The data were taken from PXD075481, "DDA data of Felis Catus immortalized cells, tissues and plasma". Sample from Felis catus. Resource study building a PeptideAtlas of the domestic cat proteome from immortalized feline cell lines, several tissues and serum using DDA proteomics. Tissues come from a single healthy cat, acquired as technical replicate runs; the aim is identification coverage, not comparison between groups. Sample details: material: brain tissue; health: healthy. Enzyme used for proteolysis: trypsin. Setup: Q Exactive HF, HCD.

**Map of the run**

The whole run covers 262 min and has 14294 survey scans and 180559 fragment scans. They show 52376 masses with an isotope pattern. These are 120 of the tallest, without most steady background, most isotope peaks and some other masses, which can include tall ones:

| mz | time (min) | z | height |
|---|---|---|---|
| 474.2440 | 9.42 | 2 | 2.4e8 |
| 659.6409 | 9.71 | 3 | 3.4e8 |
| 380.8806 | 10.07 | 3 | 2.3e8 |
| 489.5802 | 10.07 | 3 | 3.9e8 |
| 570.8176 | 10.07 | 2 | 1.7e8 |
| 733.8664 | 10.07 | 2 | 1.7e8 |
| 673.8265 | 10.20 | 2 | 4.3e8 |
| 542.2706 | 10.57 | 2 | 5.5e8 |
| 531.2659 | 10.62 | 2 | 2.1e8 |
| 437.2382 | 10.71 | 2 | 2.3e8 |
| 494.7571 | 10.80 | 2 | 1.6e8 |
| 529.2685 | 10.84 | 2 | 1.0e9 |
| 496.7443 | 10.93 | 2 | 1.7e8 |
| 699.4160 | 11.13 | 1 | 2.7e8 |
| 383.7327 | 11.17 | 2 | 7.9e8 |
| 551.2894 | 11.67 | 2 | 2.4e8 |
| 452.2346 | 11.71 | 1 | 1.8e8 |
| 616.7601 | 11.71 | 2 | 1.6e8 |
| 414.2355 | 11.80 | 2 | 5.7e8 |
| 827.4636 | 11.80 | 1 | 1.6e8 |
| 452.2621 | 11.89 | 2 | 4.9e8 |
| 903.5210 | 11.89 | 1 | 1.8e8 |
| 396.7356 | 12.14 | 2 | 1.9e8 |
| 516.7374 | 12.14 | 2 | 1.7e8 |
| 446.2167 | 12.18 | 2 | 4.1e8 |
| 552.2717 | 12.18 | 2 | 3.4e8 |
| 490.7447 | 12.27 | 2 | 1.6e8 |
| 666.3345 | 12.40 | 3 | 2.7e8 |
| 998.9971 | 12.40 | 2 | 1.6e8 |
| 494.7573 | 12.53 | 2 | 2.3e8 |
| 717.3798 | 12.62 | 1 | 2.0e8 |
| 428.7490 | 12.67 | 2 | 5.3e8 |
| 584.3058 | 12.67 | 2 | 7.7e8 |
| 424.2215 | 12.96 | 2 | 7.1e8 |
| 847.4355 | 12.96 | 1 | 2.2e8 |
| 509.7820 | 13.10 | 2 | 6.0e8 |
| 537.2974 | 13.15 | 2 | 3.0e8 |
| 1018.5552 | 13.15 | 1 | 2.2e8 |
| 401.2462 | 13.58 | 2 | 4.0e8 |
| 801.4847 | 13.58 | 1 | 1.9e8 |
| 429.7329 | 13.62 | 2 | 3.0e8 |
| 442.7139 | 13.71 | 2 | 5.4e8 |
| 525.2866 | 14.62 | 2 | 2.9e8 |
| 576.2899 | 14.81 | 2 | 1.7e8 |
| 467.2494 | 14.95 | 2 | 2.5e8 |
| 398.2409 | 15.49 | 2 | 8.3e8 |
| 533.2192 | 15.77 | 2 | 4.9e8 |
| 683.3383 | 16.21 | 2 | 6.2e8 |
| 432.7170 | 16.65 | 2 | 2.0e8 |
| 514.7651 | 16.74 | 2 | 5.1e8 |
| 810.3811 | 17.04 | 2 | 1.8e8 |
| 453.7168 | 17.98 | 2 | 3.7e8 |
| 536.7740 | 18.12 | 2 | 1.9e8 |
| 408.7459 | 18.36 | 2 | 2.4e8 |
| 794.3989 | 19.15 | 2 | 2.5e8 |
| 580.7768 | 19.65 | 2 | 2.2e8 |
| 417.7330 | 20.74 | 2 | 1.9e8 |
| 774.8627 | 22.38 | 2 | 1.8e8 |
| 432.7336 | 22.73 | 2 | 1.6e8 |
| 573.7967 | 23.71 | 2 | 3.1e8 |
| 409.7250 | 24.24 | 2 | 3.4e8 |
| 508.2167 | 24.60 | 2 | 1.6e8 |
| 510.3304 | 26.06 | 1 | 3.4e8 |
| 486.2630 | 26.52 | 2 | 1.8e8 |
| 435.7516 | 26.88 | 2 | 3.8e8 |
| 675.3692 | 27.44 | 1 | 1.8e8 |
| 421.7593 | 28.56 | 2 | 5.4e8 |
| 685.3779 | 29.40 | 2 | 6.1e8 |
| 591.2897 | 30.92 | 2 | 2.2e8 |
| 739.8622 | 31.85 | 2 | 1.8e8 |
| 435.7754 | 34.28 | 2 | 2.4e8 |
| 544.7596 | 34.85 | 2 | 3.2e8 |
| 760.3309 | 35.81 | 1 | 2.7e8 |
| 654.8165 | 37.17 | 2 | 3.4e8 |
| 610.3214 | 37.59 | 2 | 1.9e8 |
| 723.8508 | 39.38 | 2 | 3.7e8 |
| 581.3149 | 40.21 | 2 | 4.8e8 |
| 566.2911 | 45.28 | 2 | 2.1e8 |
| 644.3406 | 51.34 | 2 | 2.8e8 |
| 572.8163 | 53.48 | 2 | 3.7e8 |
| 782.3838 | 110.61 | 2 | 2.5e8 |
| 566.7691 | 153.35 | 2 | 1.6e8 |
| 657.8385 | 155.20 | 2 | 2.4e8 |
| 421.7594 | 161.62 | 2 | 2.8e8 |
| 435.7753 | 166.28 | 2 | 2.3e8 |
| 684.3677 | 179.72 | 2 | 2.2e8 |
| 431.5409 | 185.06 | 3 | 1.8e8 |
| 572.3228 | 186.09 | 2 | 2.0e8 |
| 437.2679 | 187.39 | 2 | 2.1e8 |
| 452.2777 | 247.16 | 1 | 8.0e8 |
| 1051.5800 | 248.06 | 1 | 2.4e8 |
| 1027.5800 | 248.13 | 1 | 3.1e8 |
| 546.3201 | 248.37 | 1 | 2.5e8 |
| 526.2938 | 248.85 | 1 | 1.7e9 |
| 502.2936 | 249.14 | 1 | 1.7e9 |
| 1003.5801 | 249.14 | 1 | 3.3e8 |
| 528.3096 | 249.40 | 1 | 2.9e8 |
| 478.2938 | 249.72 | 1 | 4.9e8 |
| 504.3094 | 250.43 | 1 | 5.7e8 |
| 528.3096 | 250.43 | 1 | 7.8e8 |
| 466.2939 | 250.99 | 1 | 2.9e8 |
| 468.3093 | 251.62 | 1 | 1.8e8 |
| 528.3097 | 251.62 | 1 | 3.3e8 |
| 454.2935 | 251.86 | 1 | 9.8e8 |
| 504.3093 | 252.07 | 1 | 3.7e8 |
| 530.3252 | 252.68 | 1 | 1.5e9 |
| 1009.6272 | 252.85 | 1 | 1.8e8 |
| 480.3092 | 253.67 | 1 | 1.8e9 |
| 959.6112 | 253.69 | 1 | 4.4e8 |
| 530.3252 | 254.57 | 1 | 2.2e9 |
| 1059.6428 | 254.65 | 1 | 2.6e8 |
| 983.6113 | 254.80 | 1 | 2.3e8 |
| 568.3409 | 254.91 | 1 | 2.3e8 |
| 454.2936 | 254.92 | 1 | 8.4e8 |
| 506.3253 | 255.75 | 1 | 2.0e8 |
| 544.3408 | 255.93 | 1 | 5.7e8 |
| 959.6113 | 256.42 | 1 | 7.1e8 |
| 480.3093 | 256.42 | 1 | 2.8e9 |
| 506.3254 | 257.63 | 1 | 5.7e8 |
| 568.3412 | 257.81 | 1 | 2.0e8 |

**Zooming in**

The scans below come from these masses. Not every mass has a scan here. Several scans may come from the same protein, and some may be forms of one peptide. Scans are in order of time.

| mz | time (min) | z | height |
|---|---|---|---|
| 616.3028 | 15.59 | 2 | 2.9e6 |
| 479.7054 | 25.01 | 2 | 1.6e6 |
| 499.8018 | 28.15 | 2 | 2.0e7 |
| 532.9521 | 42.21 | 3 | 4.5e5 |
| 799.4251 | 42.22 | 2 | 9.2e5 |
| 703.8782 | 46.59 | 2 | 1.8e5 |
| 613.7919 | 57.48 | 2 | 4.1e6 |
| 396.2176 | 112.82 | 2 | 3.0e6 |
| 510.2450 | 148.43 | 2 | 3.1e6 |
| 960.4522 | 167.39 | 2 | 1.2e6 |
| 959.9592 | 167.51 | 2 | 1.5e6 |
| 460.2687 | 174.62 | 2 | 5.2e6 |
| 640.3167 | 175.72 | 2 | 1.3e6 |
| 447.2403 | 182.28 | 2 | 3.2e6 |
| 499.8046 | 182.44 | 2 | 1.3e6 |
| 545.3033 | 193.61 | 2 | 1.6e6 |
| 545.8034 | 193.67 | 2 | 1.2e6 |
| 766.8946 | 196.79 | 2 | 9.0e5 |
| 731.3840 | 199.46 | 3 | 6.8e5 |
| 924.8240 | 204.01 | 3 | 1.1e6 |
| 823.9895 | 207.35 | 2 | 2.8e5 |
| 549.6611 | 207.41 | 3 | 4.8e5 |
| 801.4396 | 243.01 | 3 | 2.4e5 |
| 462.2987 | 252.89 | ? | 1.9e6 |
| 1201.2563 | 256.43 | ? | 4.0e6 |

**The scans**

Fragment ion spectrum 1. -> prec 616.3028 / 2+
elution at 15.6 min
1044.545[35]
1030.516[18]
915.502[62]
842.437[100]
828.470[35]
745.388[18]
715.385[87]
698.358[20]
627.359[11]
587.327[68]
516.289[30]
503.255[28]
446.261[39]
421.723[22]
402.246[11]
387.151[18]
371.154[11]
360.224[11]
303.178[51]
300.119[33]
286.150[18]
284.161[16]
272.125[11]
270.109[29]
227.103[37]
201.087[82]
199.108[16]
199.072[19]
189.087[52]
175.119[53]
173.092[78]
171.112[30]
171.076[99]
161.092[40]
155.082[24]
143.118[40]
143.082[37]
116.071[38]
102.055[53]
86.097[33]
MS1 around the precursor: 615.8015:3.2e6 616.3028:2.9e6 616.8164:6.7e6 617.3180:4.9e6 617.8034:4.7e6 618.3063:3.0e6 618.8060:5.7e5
Fragment annotation: 86.10 [imm. L/I], 102.06 [imm. E], 173.09 [a2+], 175.12 [y1+], 201.09 [b2+], 270.11 [b3-H2O+], 286.15 [y2-NH3+], 303.18 [y2+], 371.15 [b4-H2O+], 421.72 [y7++], 503.26 [y4+], 745.39 [y6+], 842.44 [y7+], 1030.52 [y9+]
Possible identities: {"AESTPEIAEQR selected as M+1": "high"}
Source protein: PCI domain-containing protein (GPS1, A0ABI7XVV1)

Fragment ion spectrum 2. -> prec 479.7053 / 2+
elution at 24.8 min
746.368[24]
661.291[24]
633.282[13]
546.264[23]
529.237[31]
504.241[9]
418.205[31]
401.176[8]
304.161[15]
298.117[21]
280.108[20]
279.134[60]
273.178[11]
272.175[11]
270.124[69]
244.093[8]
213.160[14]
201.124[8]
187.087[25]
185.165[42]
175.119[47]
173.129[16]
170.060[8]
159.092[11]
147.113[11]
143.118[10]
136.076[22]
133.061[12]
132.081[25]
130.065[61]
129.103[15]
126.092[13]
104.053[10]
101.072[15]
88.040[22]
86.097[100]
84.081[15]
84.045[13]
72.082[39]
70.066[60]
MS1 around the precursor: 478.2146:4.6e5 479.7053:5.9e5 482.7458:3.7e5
Fragment annotation: 84.05 [a1+], 88.04 [imm. D], 101.07 [imm. Q], 159.09 [imm. W], 175.12 [y1+], 270.12 [a2+], 280.11 [b2-H2O+], 298.12 [b2+], 304.16 [y2+], 401.18 [y3-NH3+], 418.21 [y3+], 529.24 [y4-NH3+], 546.26 [y4+], 661.29 [y5+]
Possible identities: {"[Gln->pyro-Glu]-QWDQNER": "very high"}
Source protein: Glycosyl hydrolase family 13 catalytic domain-containing protein (SLC3A2, A0ABI8A966)

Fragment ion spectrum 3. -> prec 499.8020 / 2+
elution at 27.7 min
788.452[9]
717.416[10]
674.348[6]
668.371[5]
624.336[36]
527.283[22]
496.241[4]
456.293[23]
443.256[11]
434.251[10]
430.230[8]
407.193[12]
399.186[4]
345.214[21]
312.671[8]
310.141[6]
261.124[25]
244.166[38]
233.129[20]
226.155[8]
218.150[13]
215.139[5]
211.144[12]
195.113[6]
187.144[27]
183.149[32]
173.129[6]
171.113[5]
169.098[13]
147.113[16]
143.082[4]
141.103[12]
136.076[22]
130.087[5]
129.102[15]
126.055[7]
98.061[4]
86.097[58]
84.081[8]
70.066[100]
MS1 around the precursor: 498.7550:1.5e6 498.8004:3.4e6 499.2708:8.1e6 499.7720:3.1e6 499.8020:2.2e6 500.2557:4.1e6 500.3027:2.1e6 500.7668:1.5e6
Fragment annotation: 70.07 [imm. P], 84.08 [imm. K-NH3], 86.10 [imm. L/I], 129.10 [y1-H2O+], 130.09 [y1-NH3+], 141.10 [internal PA-CO], 147.11 [y1+], 169.10 [internal PA], 183.15 [a2+], 211.14 [b2+], 345.21 [y3+], 434.25 [y9-H2O++], 443.26 [y9++], 717.42 [y7+], 788.45 [y8+]
Possible identities: {"LPATASLPTK": "high", "LPATASLTPK": "very low"}
These differ by one swap of neighbours.
Source protein: Glycosyl hydrolase family 13 catalytic domain-containing protein (SLC3A2, A0ABI8A966)

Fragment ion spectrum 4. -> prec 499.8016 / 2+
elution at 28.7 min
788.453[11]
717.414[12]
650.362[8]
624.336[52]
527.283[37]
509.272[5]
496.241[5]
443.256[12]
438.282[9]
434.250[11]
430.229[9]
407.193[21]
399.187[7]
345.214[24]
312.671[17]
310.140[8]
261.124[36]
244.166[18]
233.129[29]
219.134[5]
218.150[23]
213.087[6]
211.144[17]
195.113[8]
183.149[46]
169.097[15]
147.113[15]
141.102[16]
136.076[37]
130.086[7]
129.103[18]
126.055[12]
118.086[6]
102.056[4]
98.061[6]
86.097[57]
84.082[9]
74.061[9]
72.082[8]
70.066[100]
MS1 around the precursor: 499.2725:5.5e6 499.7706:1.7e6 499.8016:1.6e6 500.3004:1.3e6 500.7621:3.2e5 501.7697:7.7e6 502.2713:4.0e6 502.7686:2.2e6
The same precursor as scan 3. The peaks in common include that scan's b2+, y1+, y3+, y7+, y8+ and y9++.
Fragment annotation: 70.07 [imm. P], 74.06 [imm. T], 84.08 [imm. K-NH3], 86.10 [imm. L/I], 129.10 [y1-H2O+], 130.09 [y1-NH3+], 141.10 [internal PA-CO], 147.11 [y1+], 169.10 [internal PA], 183.15 [a2+], 211.14 [b2+], 345.21 [y3+], 434.25 [y9-H2O++], 443.26 [y9++], 717.41 [y7+], 788.45 [y8+]
Possible identities: {"LPATASLPTK": "very high"}
Source protein: Glycosyl hydrolase family 13 catalytic domain-containing protein (SLC3A2, A0ABI8A966)

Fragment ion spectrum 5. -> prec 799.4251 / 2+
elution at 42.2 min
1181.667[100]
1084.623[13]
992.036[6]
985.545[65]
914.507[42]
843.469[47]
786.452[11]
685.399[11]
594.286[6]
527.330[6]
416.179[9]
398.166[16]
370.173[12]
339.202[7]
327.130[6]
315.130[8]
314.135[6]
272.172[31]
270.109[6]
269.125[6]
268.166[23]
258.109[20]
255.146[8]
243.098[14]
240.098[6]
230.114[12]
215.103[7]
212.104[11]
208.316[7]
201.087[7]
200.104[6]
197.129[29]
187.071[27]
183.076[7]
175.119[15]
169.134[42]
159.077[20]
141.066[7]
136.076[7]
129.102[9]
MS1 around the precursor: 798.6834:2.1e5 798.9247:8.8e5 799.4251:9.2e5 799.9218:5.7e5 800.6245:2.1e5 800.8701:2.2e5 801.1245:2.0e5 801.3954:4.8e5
Fragment annotation: 159.08 [a2+], 169.13 [internal PV-CO], 175.12 [y1+], 183.08 [internal EA-H2O], 187.07 [b2+], 197.13 [internal PV], 200.10 [internal AAG], 201.09 [internal EA], 230.11 [a3+], 240.10 [b3-H2O+], 255.15 [y2-NH3+], 258.11 [b3+], 268.17 [internal PVA], 272.17 [y2+], 315.13 [b4+], 339.20 [internal PVAA], 398.17 [b5-H2O+], 416.18 [b5+], 527.33 [y5+], 594.29 [b7-H2O+], 685.40 [y7+], 786.45 [y8+], 843.47 [y9+], 914.51 [y10+], 985.55 [y11+], 1084.62 [y12+], 1181.67 [y13+]
Possible identities: {"GEAGTPVAAGTSAAAIPR selected as M+1": "very high"}
Source protein: Numb-like protein (NUMBL, A0ABI8ALH8)

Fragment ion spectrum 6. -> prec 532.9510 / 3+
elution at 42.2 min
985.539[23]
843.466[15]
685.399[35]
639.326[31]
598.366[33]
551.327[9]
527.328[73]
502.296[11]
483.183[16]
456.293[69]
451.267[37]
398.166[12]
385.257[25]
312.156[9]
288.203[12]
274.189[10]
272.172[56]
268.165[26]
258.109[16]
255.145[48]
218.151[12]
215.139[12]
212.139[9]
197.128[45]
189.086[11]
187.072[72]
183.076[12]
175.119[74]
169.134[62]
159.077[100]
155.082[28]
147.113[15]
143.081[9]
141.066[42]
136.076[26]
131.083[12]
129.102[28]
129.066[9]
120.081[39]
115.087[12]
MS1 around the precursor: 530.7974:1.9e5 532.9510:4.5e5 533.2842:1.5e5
Fragment annotation: 115.09 [internal AA-CO], 129.07 [internal AG], 143.08 [internal AA], 159.08 [a2+], 169.13 [internal PV-CO], 175.12 [y1+], 187.07 [b2+], 189.09 [internal TS], 197.13 [internal PV], 255.15 [y2-NH3+], 258.11 [b3+], 268.17 [internal PVA], 272.17 [y2+], 385.26 [y3+], 398.17 [b5-H2O+], 456.29 [y4+], 527.33 [y5+], 598.37 [y6+], 685.40 [y7+], 843.47 [y9+], 985.54 [y11+]
Possible identities: {"GEAGTPVAAGTSAAAIPR": "very high"}
Source protein: Numb-like protein (NUMBL, A0ABI8ALH8)

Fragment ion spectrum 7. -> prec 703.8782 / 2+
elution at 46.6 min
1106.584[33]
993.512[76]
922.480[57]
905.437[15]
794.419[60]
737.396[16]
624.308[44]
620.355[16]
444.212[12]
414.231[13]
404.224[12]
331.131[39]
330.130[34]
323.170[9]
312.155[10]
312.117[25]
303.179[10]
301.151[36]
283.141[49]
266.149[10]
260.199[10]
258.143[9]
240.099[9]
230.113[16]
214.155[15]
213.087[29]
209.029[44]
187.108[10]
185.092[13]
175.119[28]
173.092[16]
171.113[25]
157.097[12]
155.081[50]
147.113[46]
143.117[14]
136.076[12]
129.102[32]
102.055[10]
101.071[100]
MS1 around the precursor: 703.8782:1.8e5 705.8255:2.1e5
Fragment annotation: 101.07 [imm. Q], 136.08 [imm. Y], 143.12 [internal GL-CO], 155.08 [b2-H2O+], 171.11 [internal GL], 173.09 [b2+], 175.12 [y1+], 230.11 [internal TQ], 283.14 [b3-H2O+], 301.15 [b3+], 303.18 [y3+], 404.22 [y4+], 414.23 [b4+], 624.31 [y6+], 737.40 [y7+], 794.42 [y8+], 905.44 [y9-NH3+], 922.48 [y9+], 993.51 [y10+], 1106.58 [y11+]
Possible identities: {"ATQLAQGLGYTGAR": "very high"}
Source protein: Rhodanese domain-containing protein (TSTD1, A0ABI7YFH6)

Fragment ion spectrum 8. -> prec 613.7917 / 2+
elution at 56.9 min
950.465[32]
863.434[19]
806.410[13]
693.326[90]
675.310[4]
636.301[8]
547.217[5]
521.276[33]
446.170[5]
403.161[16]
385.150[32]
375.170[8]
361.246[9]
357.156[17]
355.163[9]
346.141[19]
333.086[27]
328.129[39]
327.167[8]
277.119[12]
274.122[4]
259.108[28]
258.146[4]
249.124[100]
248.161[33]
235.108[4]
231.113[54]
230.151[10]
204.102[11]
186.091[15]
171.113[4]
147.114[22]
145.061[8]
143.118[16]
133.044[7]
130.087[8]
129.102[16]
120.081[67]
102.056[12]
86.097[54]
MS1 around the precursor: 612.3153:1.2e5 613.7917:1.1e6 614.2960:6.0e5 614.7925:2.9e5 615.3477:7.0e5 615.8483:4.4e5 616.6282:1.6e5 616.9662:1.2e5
Fragment annotation: 86.10 [imm. L/I], 102.06 [a1+], 120.08 [imm. F], 129.10 [y1-H2O+], 130.09 [y1-NH3+], 133.04 [imm. C(cam)], 143.12 [internal GL-CO], 145.06 [internal SG], 147.11 [y1+], 171.11 [internal GL], 230.15 [y2-H2O+], 235.11 [internal FS], 248.16 [y2+], 249.12 [a2+], 258.15 [internal SGL], 259.11 [b2-H2O+], 274.12 [internal C[Carbamidomethyl]L], 277.12 [b2+], 333.09 [internal GDC[Carbamidomethyl]], 346.14 [b3-H2O+], 361.25 [y3+], 375.17 [internal C[Carbamidomethyl]LT], 403.16 [b4-H2O+], 446.17 [internal LGDC[Carbamidomethyl]], 521.28 [y4+], 636.30 [y5+], 675.31 [y6-H2O+], 693.33 [y6+], 806.41 [y7+], 863.43 [y8+], 950.47 [y9+]
Possible identities: {"EFSGLGDC[Carbamidomethyl]LTK": "very high"}
Source protein: a variant or close relative of ADP/ATP translocase (A0ABI7VVB3)

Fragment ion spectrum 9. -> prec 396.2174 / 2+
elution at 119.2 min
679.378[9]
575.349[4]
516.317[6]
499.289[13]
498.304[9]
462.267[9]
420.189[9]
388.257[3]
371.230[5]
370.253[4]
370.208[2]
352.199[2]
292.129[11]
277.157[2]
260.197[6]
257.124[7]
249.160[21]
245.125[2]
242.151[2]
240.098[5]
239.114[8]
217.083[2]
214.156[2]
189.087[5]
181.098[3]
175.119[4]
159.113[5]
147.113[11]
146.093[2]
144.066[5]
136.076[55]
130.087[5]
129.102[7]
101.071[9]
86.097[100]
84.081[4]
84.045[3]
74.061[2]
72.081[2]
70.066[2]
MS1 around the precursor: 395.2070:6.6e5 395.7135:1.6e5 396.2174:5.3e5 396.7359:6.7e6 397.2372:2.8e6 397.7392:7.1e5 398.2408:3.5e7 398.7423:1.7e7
Fragment annotation: nothing assigned
Possible identities: unassigned

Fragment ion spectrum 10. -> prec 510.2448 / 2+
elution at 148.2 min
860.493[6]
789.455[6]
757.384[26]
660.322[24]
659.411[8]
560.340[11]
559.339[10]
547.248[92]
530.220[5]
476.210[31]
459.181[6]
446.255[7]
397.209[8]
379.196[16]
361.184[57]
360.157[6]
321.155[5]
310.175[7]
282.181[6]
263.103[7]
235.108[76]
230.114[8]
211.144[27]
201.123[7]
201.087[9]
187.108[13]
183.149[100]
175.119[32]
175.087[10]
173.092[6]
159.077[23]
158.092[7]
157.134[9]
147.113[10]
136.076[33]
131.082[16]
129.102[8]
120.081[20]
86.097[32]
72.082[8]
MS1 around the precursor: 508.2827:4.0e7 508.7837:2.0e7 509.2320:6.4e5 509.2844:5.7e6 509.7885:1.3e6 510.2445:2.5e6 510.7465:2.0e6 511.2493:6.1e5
Fragment annotation: nothing assigned
Possible identities: unassigned

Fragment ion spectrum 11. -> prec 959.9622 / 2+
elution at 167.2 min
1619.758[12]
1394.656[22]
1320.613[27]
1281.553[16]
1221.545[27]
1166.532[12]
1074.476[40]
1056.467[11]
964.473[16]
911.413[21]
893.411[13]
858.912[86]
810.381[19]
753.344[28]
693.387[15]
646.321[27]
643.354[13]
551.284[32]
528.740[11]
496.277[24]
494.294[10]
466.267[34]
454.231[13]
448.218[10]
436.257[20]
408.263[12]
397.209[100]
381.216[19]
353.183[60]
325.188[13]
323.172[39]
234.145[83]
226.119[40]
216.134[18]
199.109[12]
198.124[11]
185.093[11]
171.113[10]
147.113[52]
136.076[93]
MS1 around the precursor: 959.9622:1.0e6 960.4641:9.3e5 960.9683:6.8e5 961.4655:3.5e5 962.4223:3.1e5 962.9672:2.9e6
Fragment annotation: 136.08 [imm. Y], 147.11 [y1+], 171.11 [internal TP-CO], 185.09 [b2-H2O+], 198.12 [internal PQ-CO], 199.11 [internal TP], 216.13 [y2-H2O+], 226.12 [internal PQ], 234.15 [y2+], 323.17 [internal PPQ], 397.21 [b4+], 436.26 [internal PPQL], 454.23 [internal PQLD], 496.28 [y4+], 551.28 [internal PPQLD], 643.35 [y5+], 753.34 [y13-NH3++], 810.38 [y14++], 858.91 [y15++], 964.47 [y8+], 1166.53 [y10+], 1281.55 [y11+], 1394.66 [y12+], 1619.76 [y14+]
Possible identities: {"TTPPQLDSDGTYFVYSK": "very high"}
Source protein: IgG constant region (A0A291NHF4)

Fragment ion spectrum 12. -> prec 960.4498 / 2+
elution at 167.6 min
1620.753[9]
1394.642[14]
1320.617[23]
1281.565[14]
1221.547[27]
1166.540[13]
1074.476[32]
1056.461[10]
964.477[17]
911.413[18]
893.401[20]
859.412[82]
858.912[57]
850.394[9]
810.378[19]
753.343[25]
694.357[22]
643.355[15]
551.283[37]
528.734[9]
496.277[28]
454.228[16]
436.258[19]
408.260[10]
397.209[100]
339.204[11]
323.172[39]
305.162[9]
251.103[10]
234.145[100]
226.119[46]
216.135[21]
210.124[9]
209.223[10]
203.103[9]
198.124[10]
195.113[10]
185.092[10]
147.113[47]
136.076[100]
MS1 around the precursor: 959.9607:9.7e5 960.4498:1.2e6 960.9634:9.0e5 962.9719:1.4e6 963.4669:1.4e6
Fragment annotation: 136.08 [imm. Y], 147.11 [y1+], 185.09 [b2-H2O+], 195.11 [internal PP], 198.12 [internal PQ-CO], 203.10 [b2+], 216.14 [y2-H2O+], 226.12 [internal PQ], 234.15 [y2+], 251.10 [internal YS], 323.17 [internal PPQ], 339.20 [internal PQL], 397.21 [b4+], 436.26 [internal PPQL], 454.23 [internal PQLD], 496.28 [y4+], 551.28 [internal PPQLD], 753.34 [y13-NH3++], 810.38 [y14++], 850.39 [y15-NH3++], 858.91 [y15++], 859.41 [y15++ M+1], 964.48 [y8+], 1166.54 [y10+], 1281.57 [y11+], 1394.64 [y12+]
Possible identities: {"TTPPQLDSDGTYFVYSK selected as M+1": "moderate", "TTPPQ[Deamidated]LDSDGTYFVYSK": "very low"}
A deamidated peptide is hard to tell from a heavier isotope of the unmodified one.
Source protein: IgG constant region (A0A291NHF4)

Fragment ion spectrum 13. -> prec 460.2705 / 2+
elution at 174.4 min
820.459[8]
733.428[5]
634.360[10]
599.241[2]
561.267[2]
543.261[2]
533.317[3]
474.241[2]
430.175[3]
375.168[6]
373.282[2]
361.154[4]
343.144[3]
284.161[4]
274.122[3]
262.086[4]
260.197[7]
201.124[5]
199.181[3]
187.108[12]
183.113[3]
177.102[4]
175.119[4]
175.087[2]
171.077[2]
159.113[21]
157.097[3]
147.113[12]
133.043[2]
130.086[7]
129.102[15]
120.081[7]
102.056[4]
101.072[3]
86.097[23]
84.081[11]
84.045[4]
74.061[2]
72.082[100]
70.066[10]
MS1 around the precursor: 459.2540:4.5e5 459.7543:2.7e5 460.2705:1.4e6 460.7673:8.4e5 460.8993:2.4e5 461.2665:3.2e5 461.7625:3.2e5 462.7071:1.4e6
Fragment annotation: 72.08 [imm. V], 74.06 [imm. T], 84.08 [imm. K-NH3], 86.10 [imm. L/I], 129.10 [y1-H2O+], 130.09 [y1-NH3+], 133.04 [imm. C(cam)], 147.11 [y1+], 159.11 [a2+], 183.11 [internal VT-H2O], 187.11 [b2+], 201.12 [internal VT], 260.20 [y2+], 262.09 [internal TC[Carbamidomethyl]], 274.12 [internal C[Carbamidomethyl]L], 343.14 [internal VTC[Carbamidomethyl]-H2O], 361.15 [internal VTC[Carbamidomethyl]], 373.28 [y3+], 375.17 [internal TC[Carbamidomethyl]L], 474.24 [internal VTC[Carbamidomethyl]L], 533.32 [y4+], 634.36 [y5+], 733.43 [y6+], 820.46 [y7+]
Possible identities: {"VSVTC[Carbamidomethyl]LIK": "very high"}
Source protein: IgG constant region (A0A291NHF4)

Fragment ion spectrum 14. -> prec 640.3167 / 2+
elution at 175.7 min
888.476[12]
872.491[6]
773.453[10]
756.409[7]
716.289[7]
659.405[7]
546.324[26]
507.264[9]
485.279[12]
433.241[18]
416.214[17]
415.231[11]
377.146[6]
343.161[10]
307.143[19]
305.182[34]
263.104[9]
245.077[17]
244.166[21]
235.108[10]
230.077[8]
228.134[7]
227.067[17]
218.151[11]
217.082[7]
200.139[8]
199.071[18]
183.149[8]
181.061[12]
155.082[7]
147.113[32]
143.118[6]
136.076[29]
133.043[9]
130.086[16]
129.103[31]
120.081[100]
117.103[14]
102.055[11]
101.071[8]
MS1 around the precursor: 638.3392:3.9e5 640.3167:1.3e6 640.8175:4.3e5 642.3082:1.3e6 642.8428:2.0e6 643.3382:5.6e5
Fragment annotation: 101.07 [imm. Q], 102.06 [a1+], 120.08 [imm. F], 129.10 [y1-H2O+], 130.09 [y1-NH3+], 147.11 [y1+], 200.14 [y2-H2O+], 217.08 [a2+], 218.15 [y2+], 227.07 [b2-H2O+], 228.13 [internal NL], 230.08 [internal DN], 235.11 [internal DF-CO], 245.08 [b2+], 263.10 [internal DF], 305.18 [y3+], 343.16 [internal DNL], 377.15 [internal FDN], 415.23 [y4-H2O+], 416.21 [y4-NH3+], 433.24 [y4+], 546.32 [y5+], 659.41 [y6+], 716.29 [b6-H2O+], 773.45 [y7+], 888.48 [y8+]
Possible identities: {"EDFDNLLQSAK": "very high"}
Source protein: Glycosyl hydrolase family 13 catalytic domain-containing protein (SLC3A2, A0ABI8A966)

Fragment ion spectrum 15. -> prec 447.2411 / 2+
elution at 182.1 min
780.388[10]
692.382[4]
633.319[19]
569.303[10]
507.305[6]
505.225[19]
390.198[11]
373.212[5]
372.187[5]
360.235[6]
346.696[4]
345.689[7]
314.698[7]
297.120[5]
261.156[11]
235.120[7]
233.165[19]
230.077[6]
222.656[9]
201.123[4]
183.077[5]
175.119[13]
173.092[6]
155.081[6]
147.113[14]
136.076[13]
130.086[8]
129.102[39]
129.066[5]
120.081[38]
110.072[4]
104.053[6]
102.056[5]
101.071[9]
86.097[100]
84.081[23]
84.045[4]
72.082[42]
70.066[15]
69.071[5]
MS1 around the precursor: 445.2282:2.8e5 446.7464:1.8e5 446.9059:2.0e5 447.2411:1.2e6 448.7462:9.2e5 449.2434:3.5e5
Fragment annotation: 84.05 [imm. E-H2O], 84.08 [imm. K-NH3], 86.10 [imm. L/I], 102.06 [imm. E], 120.08 [imm. F], 129.10 [y1-H2O+], 130.09 [y1-NH3+], 147.11 [y1+], 233.17 [a2+], 261.16 [b2+], 372.19 [y4-H2O+], 390.20 [y4+], 505.23 [y5+], 633.32 [b5+], 780.39 [y7+]
Possible identities: {"IFKDEGGK": "very high"}
Source protein: ADP/ATP translocase (A0ABI7VVB3)

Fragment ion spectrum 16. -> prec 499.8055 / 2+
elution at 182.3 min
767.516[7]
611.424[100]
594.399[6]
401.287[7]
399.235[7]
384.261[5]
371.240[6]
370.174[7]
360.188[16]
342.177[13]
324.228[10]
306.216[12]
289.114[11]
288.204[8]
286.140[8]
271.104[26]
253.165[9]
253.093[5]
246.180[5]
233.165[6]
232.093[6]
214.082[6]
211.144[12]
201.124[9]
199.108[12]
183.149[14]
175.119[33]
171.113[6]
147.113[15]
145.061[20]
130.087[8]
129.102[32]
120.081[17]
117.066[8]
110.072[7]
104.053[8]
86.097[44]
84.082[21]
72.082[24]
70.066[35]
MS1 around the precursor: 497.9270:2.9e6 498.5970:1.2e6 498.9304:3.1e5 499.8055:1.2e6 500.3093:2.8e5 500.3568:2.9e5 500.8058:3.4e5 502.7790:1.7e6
Fragment annotation: 70.07 [imm. P], 72.08 [imm. V], 86.10 [imm. L/I], 117.07 [a2+], 145.06 [b2+], 175.12 [y1+], 183.15 [internal PI-CO], 211.14 [internal PI], 214.08 [b3-H2O+], 232.09 [b3+], 271.10 [b4-H2O+], 288.20 [y2+], 289.11 [b4+], 306.22 [y5++], 324.23 [internal PIL], 370.17 [b5-H2O+], 384.26 [y7++], 401.29 [y3+], 594.40 [y5-NH3+], 611.42 [y5+], 767.52 [y7+]
Possible identities: {"SGSGVPILLR": "very high"}
Source protein: Metallo-beta-lactamase domain-containing protein (ETHE1, A0ABI7Z1N7)

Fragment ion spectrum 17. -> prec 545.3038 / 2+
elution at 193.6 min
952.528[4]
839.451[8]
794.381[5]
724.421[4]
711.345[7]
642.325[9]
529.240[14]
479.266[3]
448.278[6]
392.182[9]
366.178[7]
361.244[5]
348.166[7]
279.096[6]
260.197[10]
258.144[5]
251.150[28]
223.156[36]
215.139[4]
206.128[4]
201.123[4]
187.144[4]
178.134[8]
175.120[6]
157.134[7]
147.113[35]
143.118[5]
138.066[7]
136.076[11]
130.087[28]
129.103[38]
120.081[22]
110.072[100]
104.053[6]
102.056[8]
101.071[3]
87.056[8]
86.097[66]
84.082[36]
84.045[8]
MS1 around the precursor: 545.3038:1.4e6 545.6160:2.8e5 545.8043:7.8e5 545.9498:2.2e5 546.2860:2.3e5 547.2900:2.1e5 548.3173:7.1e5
Fragment annotation: 84.08 [imm. K-NH3], 86.10 [imm. L/I], 110.07 [imm. H], 129.10 [y1-H2O+], 130.09 [y1-NH3+], 136.08 [imm. Y], 147.11 [y1+], 187.14 [internal TL-CO], 201.12 [internal LS], 215.14 [internal TL], 223.16 [a2+], 251.15 [b2+], 260.20 [y2+], 279.10 [internal DY], 348.17 [b3-H2O+], 361.24 [y3+], 366.18 [b3+], 392.18 [internal LDY], 448.28 [y4+], 529.24 [b4+], 642.33 [b5+], 711.35 [b6-H2O+], 724.42 [y6+], 839.45 [y7+], 952.53 [y8+]
Possible identities: {"HLDYLSTLK": "very high"}
Source protein: Glycosyl hydrolase family 13 catalytic domain-containing protein (SLC3A2, A0ABI8A966)

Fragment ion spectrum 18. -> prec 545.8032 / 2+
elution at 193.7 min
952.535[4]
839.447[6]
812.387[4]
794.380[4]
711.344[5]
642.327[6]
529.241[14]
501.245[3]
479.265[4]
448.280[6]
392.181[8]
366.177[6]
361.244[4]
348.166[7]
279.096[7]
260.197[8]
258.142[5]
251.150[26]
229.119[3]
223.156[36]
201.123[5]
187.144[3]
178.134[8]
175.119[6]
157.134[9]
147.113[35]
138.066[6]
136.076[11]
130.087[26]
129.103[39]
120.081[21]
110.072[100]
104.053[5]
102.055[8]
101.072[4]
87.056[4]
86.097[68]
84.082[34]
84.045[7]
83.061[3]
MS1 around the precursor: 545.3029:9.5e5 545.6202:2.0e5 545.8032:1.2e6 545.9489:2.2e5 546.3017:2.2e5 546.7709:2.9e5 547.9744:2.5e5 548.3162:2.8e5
Fragment annotation: 84.08 [imm. K-NH3], 86.10 [imm. L/I], 110.07 [imm. H], 129.10 [y1-H2O+], 130.09 [y1-NH3+], 136.08 [imm. Y], 147.11 [y1+], 201.12 [internal LS], 223.16 [a2+], 229.12 [internal LD], 251.15 [b2+], 260.20 [y2+], 279.10 [internal DY], 348.17 [b3-H2O+], 361.24 [y3+], 366.18 [b3+], 392.18 [internal LDY], 448.28 [y4+], 501.25 [a4+], 529.24 [b4+], 642.33 [b5+], 711.34 [b6-H2O+], 812.39 [b7-H2O+], 839.45 [y7+], 952.54 [y8+]
Possible identities: {"HLDYLSTLK selected as M+1": "very high"}
Source protein: Glycosyl hydrolase family 13 catalytic domain-containing protein (SLC3A2, A0ABI8A966)

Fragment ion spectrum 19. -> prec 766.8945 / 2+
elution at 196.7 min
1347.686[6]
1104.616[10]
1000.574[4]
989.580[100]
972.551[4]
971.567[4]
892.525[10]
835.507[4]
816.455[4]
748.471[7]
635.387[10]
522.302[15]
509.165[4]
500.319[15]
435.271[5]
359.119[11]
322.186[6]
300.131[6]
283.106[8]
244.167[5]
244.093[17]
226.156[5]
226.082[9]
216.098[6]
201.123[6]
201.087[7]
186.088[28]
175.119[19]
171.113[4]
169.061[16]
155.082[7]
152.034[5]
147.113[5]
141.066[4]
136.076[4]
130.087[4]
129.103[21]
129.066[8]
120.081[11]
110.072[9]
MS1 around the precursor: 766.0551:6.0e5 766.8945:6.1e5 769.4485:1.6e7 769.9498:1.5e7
Fragment annotation: 120.08 [imm. F], 155.08 [internal PG], 169.06 [b2-NH3+], 175.12 [y1+], 186.09 [b2+], 201.12 [internal SL], 216.10 [internal NE-CO], 226.08 [internal NE-H2O], 244.09 [internal NE], 283.11 [b3-NH3+], 300.13 [b3+], 322.19 [y2+], 359.12 [internal NED], 435.27 [y3+], 522.30 [y4+], 635.39 [y5+], 748.47 [y6+], 835.51 [y7+], 892.53 [y8+], 971.57 [y9-H2O+], 972.55 [y9-NH3+], 989.58 [y9+], 1104.62 [y10+], 1347.69 [y12+]
Possible identities: {"GQNEDPGSLLSLFR": "very high"}
Source protein: Glycosyl hydrolase family 13 catalytic domain-containing protein (SLC3A2, A0ABI8A966)

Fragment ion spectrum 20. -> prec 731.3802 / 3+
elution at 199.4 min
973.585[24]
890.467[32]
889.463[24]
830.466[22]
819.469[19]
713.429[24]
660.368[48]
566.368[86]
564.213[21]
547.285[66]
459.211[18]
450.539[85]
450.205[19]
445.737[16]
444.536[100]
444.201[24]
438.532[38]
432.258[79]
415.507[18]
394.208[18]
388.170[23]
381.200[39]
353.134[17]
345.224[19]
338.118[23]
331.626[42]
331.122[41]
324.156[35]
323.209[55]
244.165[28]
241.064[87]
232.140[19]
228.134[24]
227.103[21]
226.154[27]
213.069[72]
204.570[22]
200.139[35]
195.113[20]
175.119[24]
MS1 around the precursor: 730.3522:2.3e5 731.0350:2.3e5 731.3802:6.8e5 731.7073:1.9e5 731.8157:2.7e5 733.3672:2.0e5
Fragment annotation: 213.07 [a2+], 226.15 [y2-H2O+], 228.13 [internal LGG], 241.06 [b2+], 244.17 [y2+], 323.21 [internal PPK], 324.16 [internal PPE], 338.12 [b3+], 564.21 [b5+], 566.37 [y5+], 713.43 [y6+], 973.59 [y8+]
Possible identities: {"C[Pyro-carbamidomethyl]PPPEMLGGPSIFIFPPKPK": "low"}
Source protein: IgG constant region (A0A291NHF4), if the peptide is right

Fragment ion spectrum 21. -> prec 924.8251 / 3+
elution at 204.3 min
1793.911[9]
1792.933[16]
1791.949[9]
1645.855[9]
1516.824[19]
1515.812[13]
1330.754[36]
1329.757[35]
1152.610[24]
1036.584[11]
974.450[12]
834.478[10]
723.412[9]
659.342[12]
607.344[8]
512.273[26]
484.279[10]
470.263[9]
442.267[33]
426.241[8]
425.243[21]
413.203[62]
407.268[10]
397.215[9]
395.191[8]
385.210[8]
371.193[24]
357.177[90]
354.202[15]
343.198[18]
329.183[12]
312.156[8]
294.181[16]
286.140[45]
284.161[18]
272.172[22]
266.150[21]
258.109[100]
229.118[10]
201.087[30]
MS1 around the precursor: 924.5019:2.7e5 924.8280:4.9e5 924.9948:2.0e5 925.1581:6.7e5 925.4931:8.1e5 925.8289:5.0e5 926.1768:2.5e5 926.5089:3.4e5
Fragment annotation: 258.11 [internal GEA], 266.15 [internal PSV-H2O], 284.16 [internal PSV], 286.14 [b3+], 294.18 [y2+], 329.18 [a4+], 357.18 [b4+], 371.19 [internal GEAI], 407.27 [y3+], 413.20 [internal PSVE], 442.27 [a5+], 470.26 [b5+], 512.27 [internal PSVEV], 607.34 [y5+], 659.34 [internal PSVEVF], 834.48 [y7+], 1329.76 [y12+], 1330.75 [y12+ M+1], 1515.81 [y14+], 1516.82 [y14+ M+1], 1791.95 [y16+]
Possible identities: {"VGEAIPSVEVFEGEPGNKVNLAELFK": "high"}
Source protein: Peroxiredoxin-5 (A0ABI7YRC6)

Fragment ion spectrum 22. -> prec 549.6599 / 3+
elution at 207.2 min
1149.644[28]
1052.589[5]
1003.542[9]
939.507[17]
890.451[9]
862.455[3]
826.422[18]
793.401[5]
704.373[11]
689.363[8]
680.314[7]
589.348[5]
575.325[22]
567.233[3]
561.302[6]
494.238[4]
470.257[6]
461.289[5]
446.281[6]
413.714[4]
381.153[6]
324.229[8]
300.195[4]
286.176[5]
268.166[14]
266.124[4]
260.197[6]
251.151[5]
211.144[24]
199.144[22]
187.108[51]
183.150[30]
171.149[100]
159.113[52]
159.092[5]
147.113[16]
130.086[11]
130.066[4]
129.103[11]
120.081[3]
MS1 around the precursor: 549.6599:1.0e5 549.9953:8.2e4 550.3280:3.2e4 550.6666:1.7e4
Fragment annotation: 129.10 [y1-H2O+], 130.09 [y1-NH3+], 147.11 [y1+], 159.09 [imm. W], 159.11 [internal VS-CO], 171.15 [a2+], 183.15 [internal LP-CO], 187.11 [internal VS], 199.14 [b2+], 211.14 [internal LP], 251.15 [internal LH], 260.20 [y2+], 266.12 [internal HQ], 268.17 [b3-H2O+], 286.18 [b3+], 324.23 [internal LPI], 381.15 [internal HQD], 413.71 [y6++], 446.28 [y3+], 461.29 [internal PILH], 470.26 [y7++], 494.24 [internal LHQD], 561.30 [y4+], 567.23 [internal HQDW], 575.33 [y9++], 589.35 [internal PILHQ], 689.36 [y5+], 704.37 [internal PILHQD], 826.42 [y6+], 939.51 [y7+], 1052.59 [y8+], 1149.64 [y9+]
Possible identities: {"VVSVLPILHQDWLK": "very high"}
Source protein: IgG constant region (A0A291NHF4)

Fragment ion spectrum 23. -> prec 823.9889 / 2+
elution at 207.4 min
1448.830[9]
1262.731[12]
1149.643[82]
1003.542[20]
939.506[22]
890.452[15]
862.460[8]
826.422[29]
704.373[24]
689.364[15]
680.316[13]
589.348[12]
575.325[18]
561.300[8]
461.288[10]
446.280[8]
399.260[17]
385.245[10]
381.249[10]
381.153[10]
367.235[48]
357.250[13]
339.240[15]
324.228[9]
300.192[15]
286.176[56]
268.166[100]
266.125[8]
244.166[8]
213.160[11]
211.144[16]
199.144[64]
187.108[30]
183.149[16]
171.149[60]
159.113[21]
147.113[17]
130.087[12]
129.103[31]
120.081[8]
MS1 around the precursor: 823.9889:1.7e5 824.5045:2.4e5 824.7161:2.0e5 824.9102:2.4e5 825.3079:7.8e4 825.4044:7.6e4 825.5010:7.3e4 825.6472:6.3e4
Same neutral mass as scan 22, in a different charge state and at about the same time. Recurring here: scan 22's y1+, y3+, y4+, y5+, y6+, y7+, y9+ and y9++.
Fragment annotation: 129.10 [y1-H2O+], 130.09 [y1-NH3+], 147.11 [y1+], 159.11 [internal VS-CO], 171.15 [a2+], 183.15 [internal LP-CO], 187.11 [internal VS], 199.14 [b2+], 211.14 [internal LP], 213.16 [internal VL], 266.13 [internal HQ], 268.17 [b3-H2O+], 286.18 [b3+], 300.19 [internal SVL], 324.23 [internal LPI], 357.25 [a4+], 367.24 [b4-H2O+], 381.15 [internal HQD], 385.25 [b4+], 399.26 [internal VSVL], 446.28 [y3+], 461.29 [internal PILH], 561.30 [y4+], 575.33 [y9++], 589.35 [internal PILHQ], 689.36 [y5+], 704.37 [internal PILHQD], 826.42 [y6+], 939.51 [y7+], 1149.64 [y9+], 1262.73 [y10+], 1448.83 [y12+]
Possible identities: {"VVSVLPILHQDWLK": "very high"}
Source protein: IgG constant region (A0A291NHF4)

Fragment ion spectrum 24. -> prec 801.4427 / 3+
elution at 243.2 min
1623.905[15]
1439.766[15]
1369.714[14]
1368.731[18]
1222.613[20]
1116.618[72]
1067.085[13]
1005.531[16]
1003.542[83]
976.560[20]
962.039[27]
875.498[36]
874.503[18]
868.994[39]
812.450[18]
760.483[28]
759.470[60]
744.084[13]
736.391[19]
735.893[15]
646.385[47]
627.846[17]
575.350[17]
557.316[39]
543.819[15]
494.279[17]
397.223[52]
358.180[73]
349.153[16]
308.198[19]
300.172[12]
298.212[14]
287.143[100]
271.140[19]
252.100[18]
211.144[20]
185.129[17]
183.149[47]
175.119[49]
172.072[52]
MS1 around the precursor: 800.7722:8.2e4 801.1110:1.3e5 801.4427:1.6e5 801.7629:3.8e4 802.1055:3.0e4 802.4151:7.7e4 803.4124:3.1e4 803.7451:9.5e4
Fragment annotation: 172.07 [b2+], 175.12 [y1+], 183.15 [internal PL-CO], 185.13 [internal LA], 211.14 [internal PL], 252.10 [b3-NH3+], 298.21 [internal LAL], 300.17 [internal LW], 308.20 [internal PPL], 349.15 [b4-NH3+], 397.22 [internal PLW], 494.28 [internal PPLW], 575.35 [y5+], 646.39 [y6+], 744.08 [y20+++], 759.47 [y7+], 812.45 [y15++], 868.99 [y16++], 874.50 [y8+], 962.04 [y17++], 1003.54 [y9+], 1067.09 [y19++], 1116.62 [y10+], 1368.73 [y12+], 1439.77 [y13+]
Possible identities: {"GNPPLWLALAN[Deamidated]HLEDIASTLVR selected as M+1": "high"}
Source protein: Ankyrin repeat and FYVE domain containing 1 (ANKFY1, A0ABI7XGR6)

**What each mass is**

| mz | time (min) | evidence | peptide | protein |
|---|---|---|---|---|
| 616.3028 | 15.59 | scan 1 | AESTPEIAEQR selected as M+1 | GPS1 |
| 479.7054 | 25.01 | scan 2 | [Gln->pyro-Glu]-QWDQNER | SLC3A2 |
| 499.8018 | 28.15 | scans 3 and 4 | LPATASLPTK | SLC3A2 |
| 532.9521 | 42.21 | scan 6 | GEAGTPVAAGTSAAAIPR | NUMBL |
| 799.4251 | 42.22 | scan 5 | GEAGTPVAAGTSAAAIPR selected as M+1 | NUMBL |
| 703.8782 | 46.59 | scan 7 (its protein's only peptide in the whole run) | ATQLAQGLGYTGAR | TSTD1 (rests on one peptide) |
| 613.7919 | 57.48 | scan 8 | EFSGLGDC[Carbamidomethyl]LTK | a variant or close relative of ADP/ATP translocase (A0ABI7VVB3) |
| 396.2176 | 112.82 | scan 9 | unassigned | - |
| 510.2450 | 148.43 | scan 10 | unassigned | - |
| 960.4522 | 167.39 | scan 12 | TTPPQLDSDGTYFVYSK selected as M+1 (uncertain) | IgG constant region (A0A291NHF4) |
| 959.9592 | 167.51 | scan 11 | TTPPQLDSDGTYFVYSK | IgG constant region (A0A291NHF4) |
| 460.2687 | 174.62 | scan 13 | VSVTC[Carbamidomethyl]LIK | IgG constant region (A0A291NHF4) |
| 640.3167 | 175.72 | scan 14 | EDFDNLLQSAK | SLC3A2 |
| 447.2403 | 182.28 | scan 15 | IFKDEGGK | ADP/ATP translocase (A0ABI7VVB3) |
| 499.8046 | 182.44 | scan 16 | SGSGVPILLR | ETHE1 |
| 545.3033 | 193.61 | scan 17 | HLDYLSTLK | SLC3A2 |
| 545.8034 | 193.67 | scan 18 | HLDYLSTLK selected as M+1 | SLC3A2 |
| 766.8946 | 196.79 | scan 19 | GQNEDPGSLLSLFR | SLC3A2 |
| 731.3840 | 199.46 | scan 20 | C[Pyro-carbamidomethyl]PPPEMLGGPSIFIFPPKPK (only a guess) | IgG constant region (A0A291NHF4), if the peptide is right |
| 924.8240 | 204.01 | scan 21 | VGEAIPSVEVFEGEPGNKVNLAELFK | Peroxiredoxin-5 (A0ABI7YRC6) |
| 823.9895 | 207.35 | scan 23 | VVSVLPILHQDWLK | IgG constant region (A0A291NHF4) |
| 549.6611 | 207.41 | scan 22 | VVSVLPILHQDWLK | IgG constant region (A0A291NHF4) |
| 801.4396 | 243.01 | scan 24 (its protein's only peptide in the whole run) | GNPPLWLALAN[Deamidated]HLEDIASTLVR selected as M+1 | ANKFY1 (rests on one peptide) |
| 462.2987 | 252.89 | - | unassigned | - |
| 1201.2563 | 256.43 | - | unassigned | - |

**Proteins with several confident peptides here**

- Scans 2, 3, 4, 14, 17, 18 and 19: 5 peptides of Glycosyl hydrolase family 13 catalytic domain-containing protein (SLC3A2, A0ABI8A966). These scans cover residues 149-157, 190-200, 414-427, 459-465 and 481-490 of its 528 residues.
- Scans 8 and 15: 2 peptides of ADP/ATP translocase (A0ABI7VVB3) or of its close relatives.
- Scans 11, 12, 13, 22 and 23: 3 peptides of IgG constant region (A0A291NHF4). These scans cover residues 218-231, 279-286 and 311-327 of its 365 residues. Scan 20 may belong here too.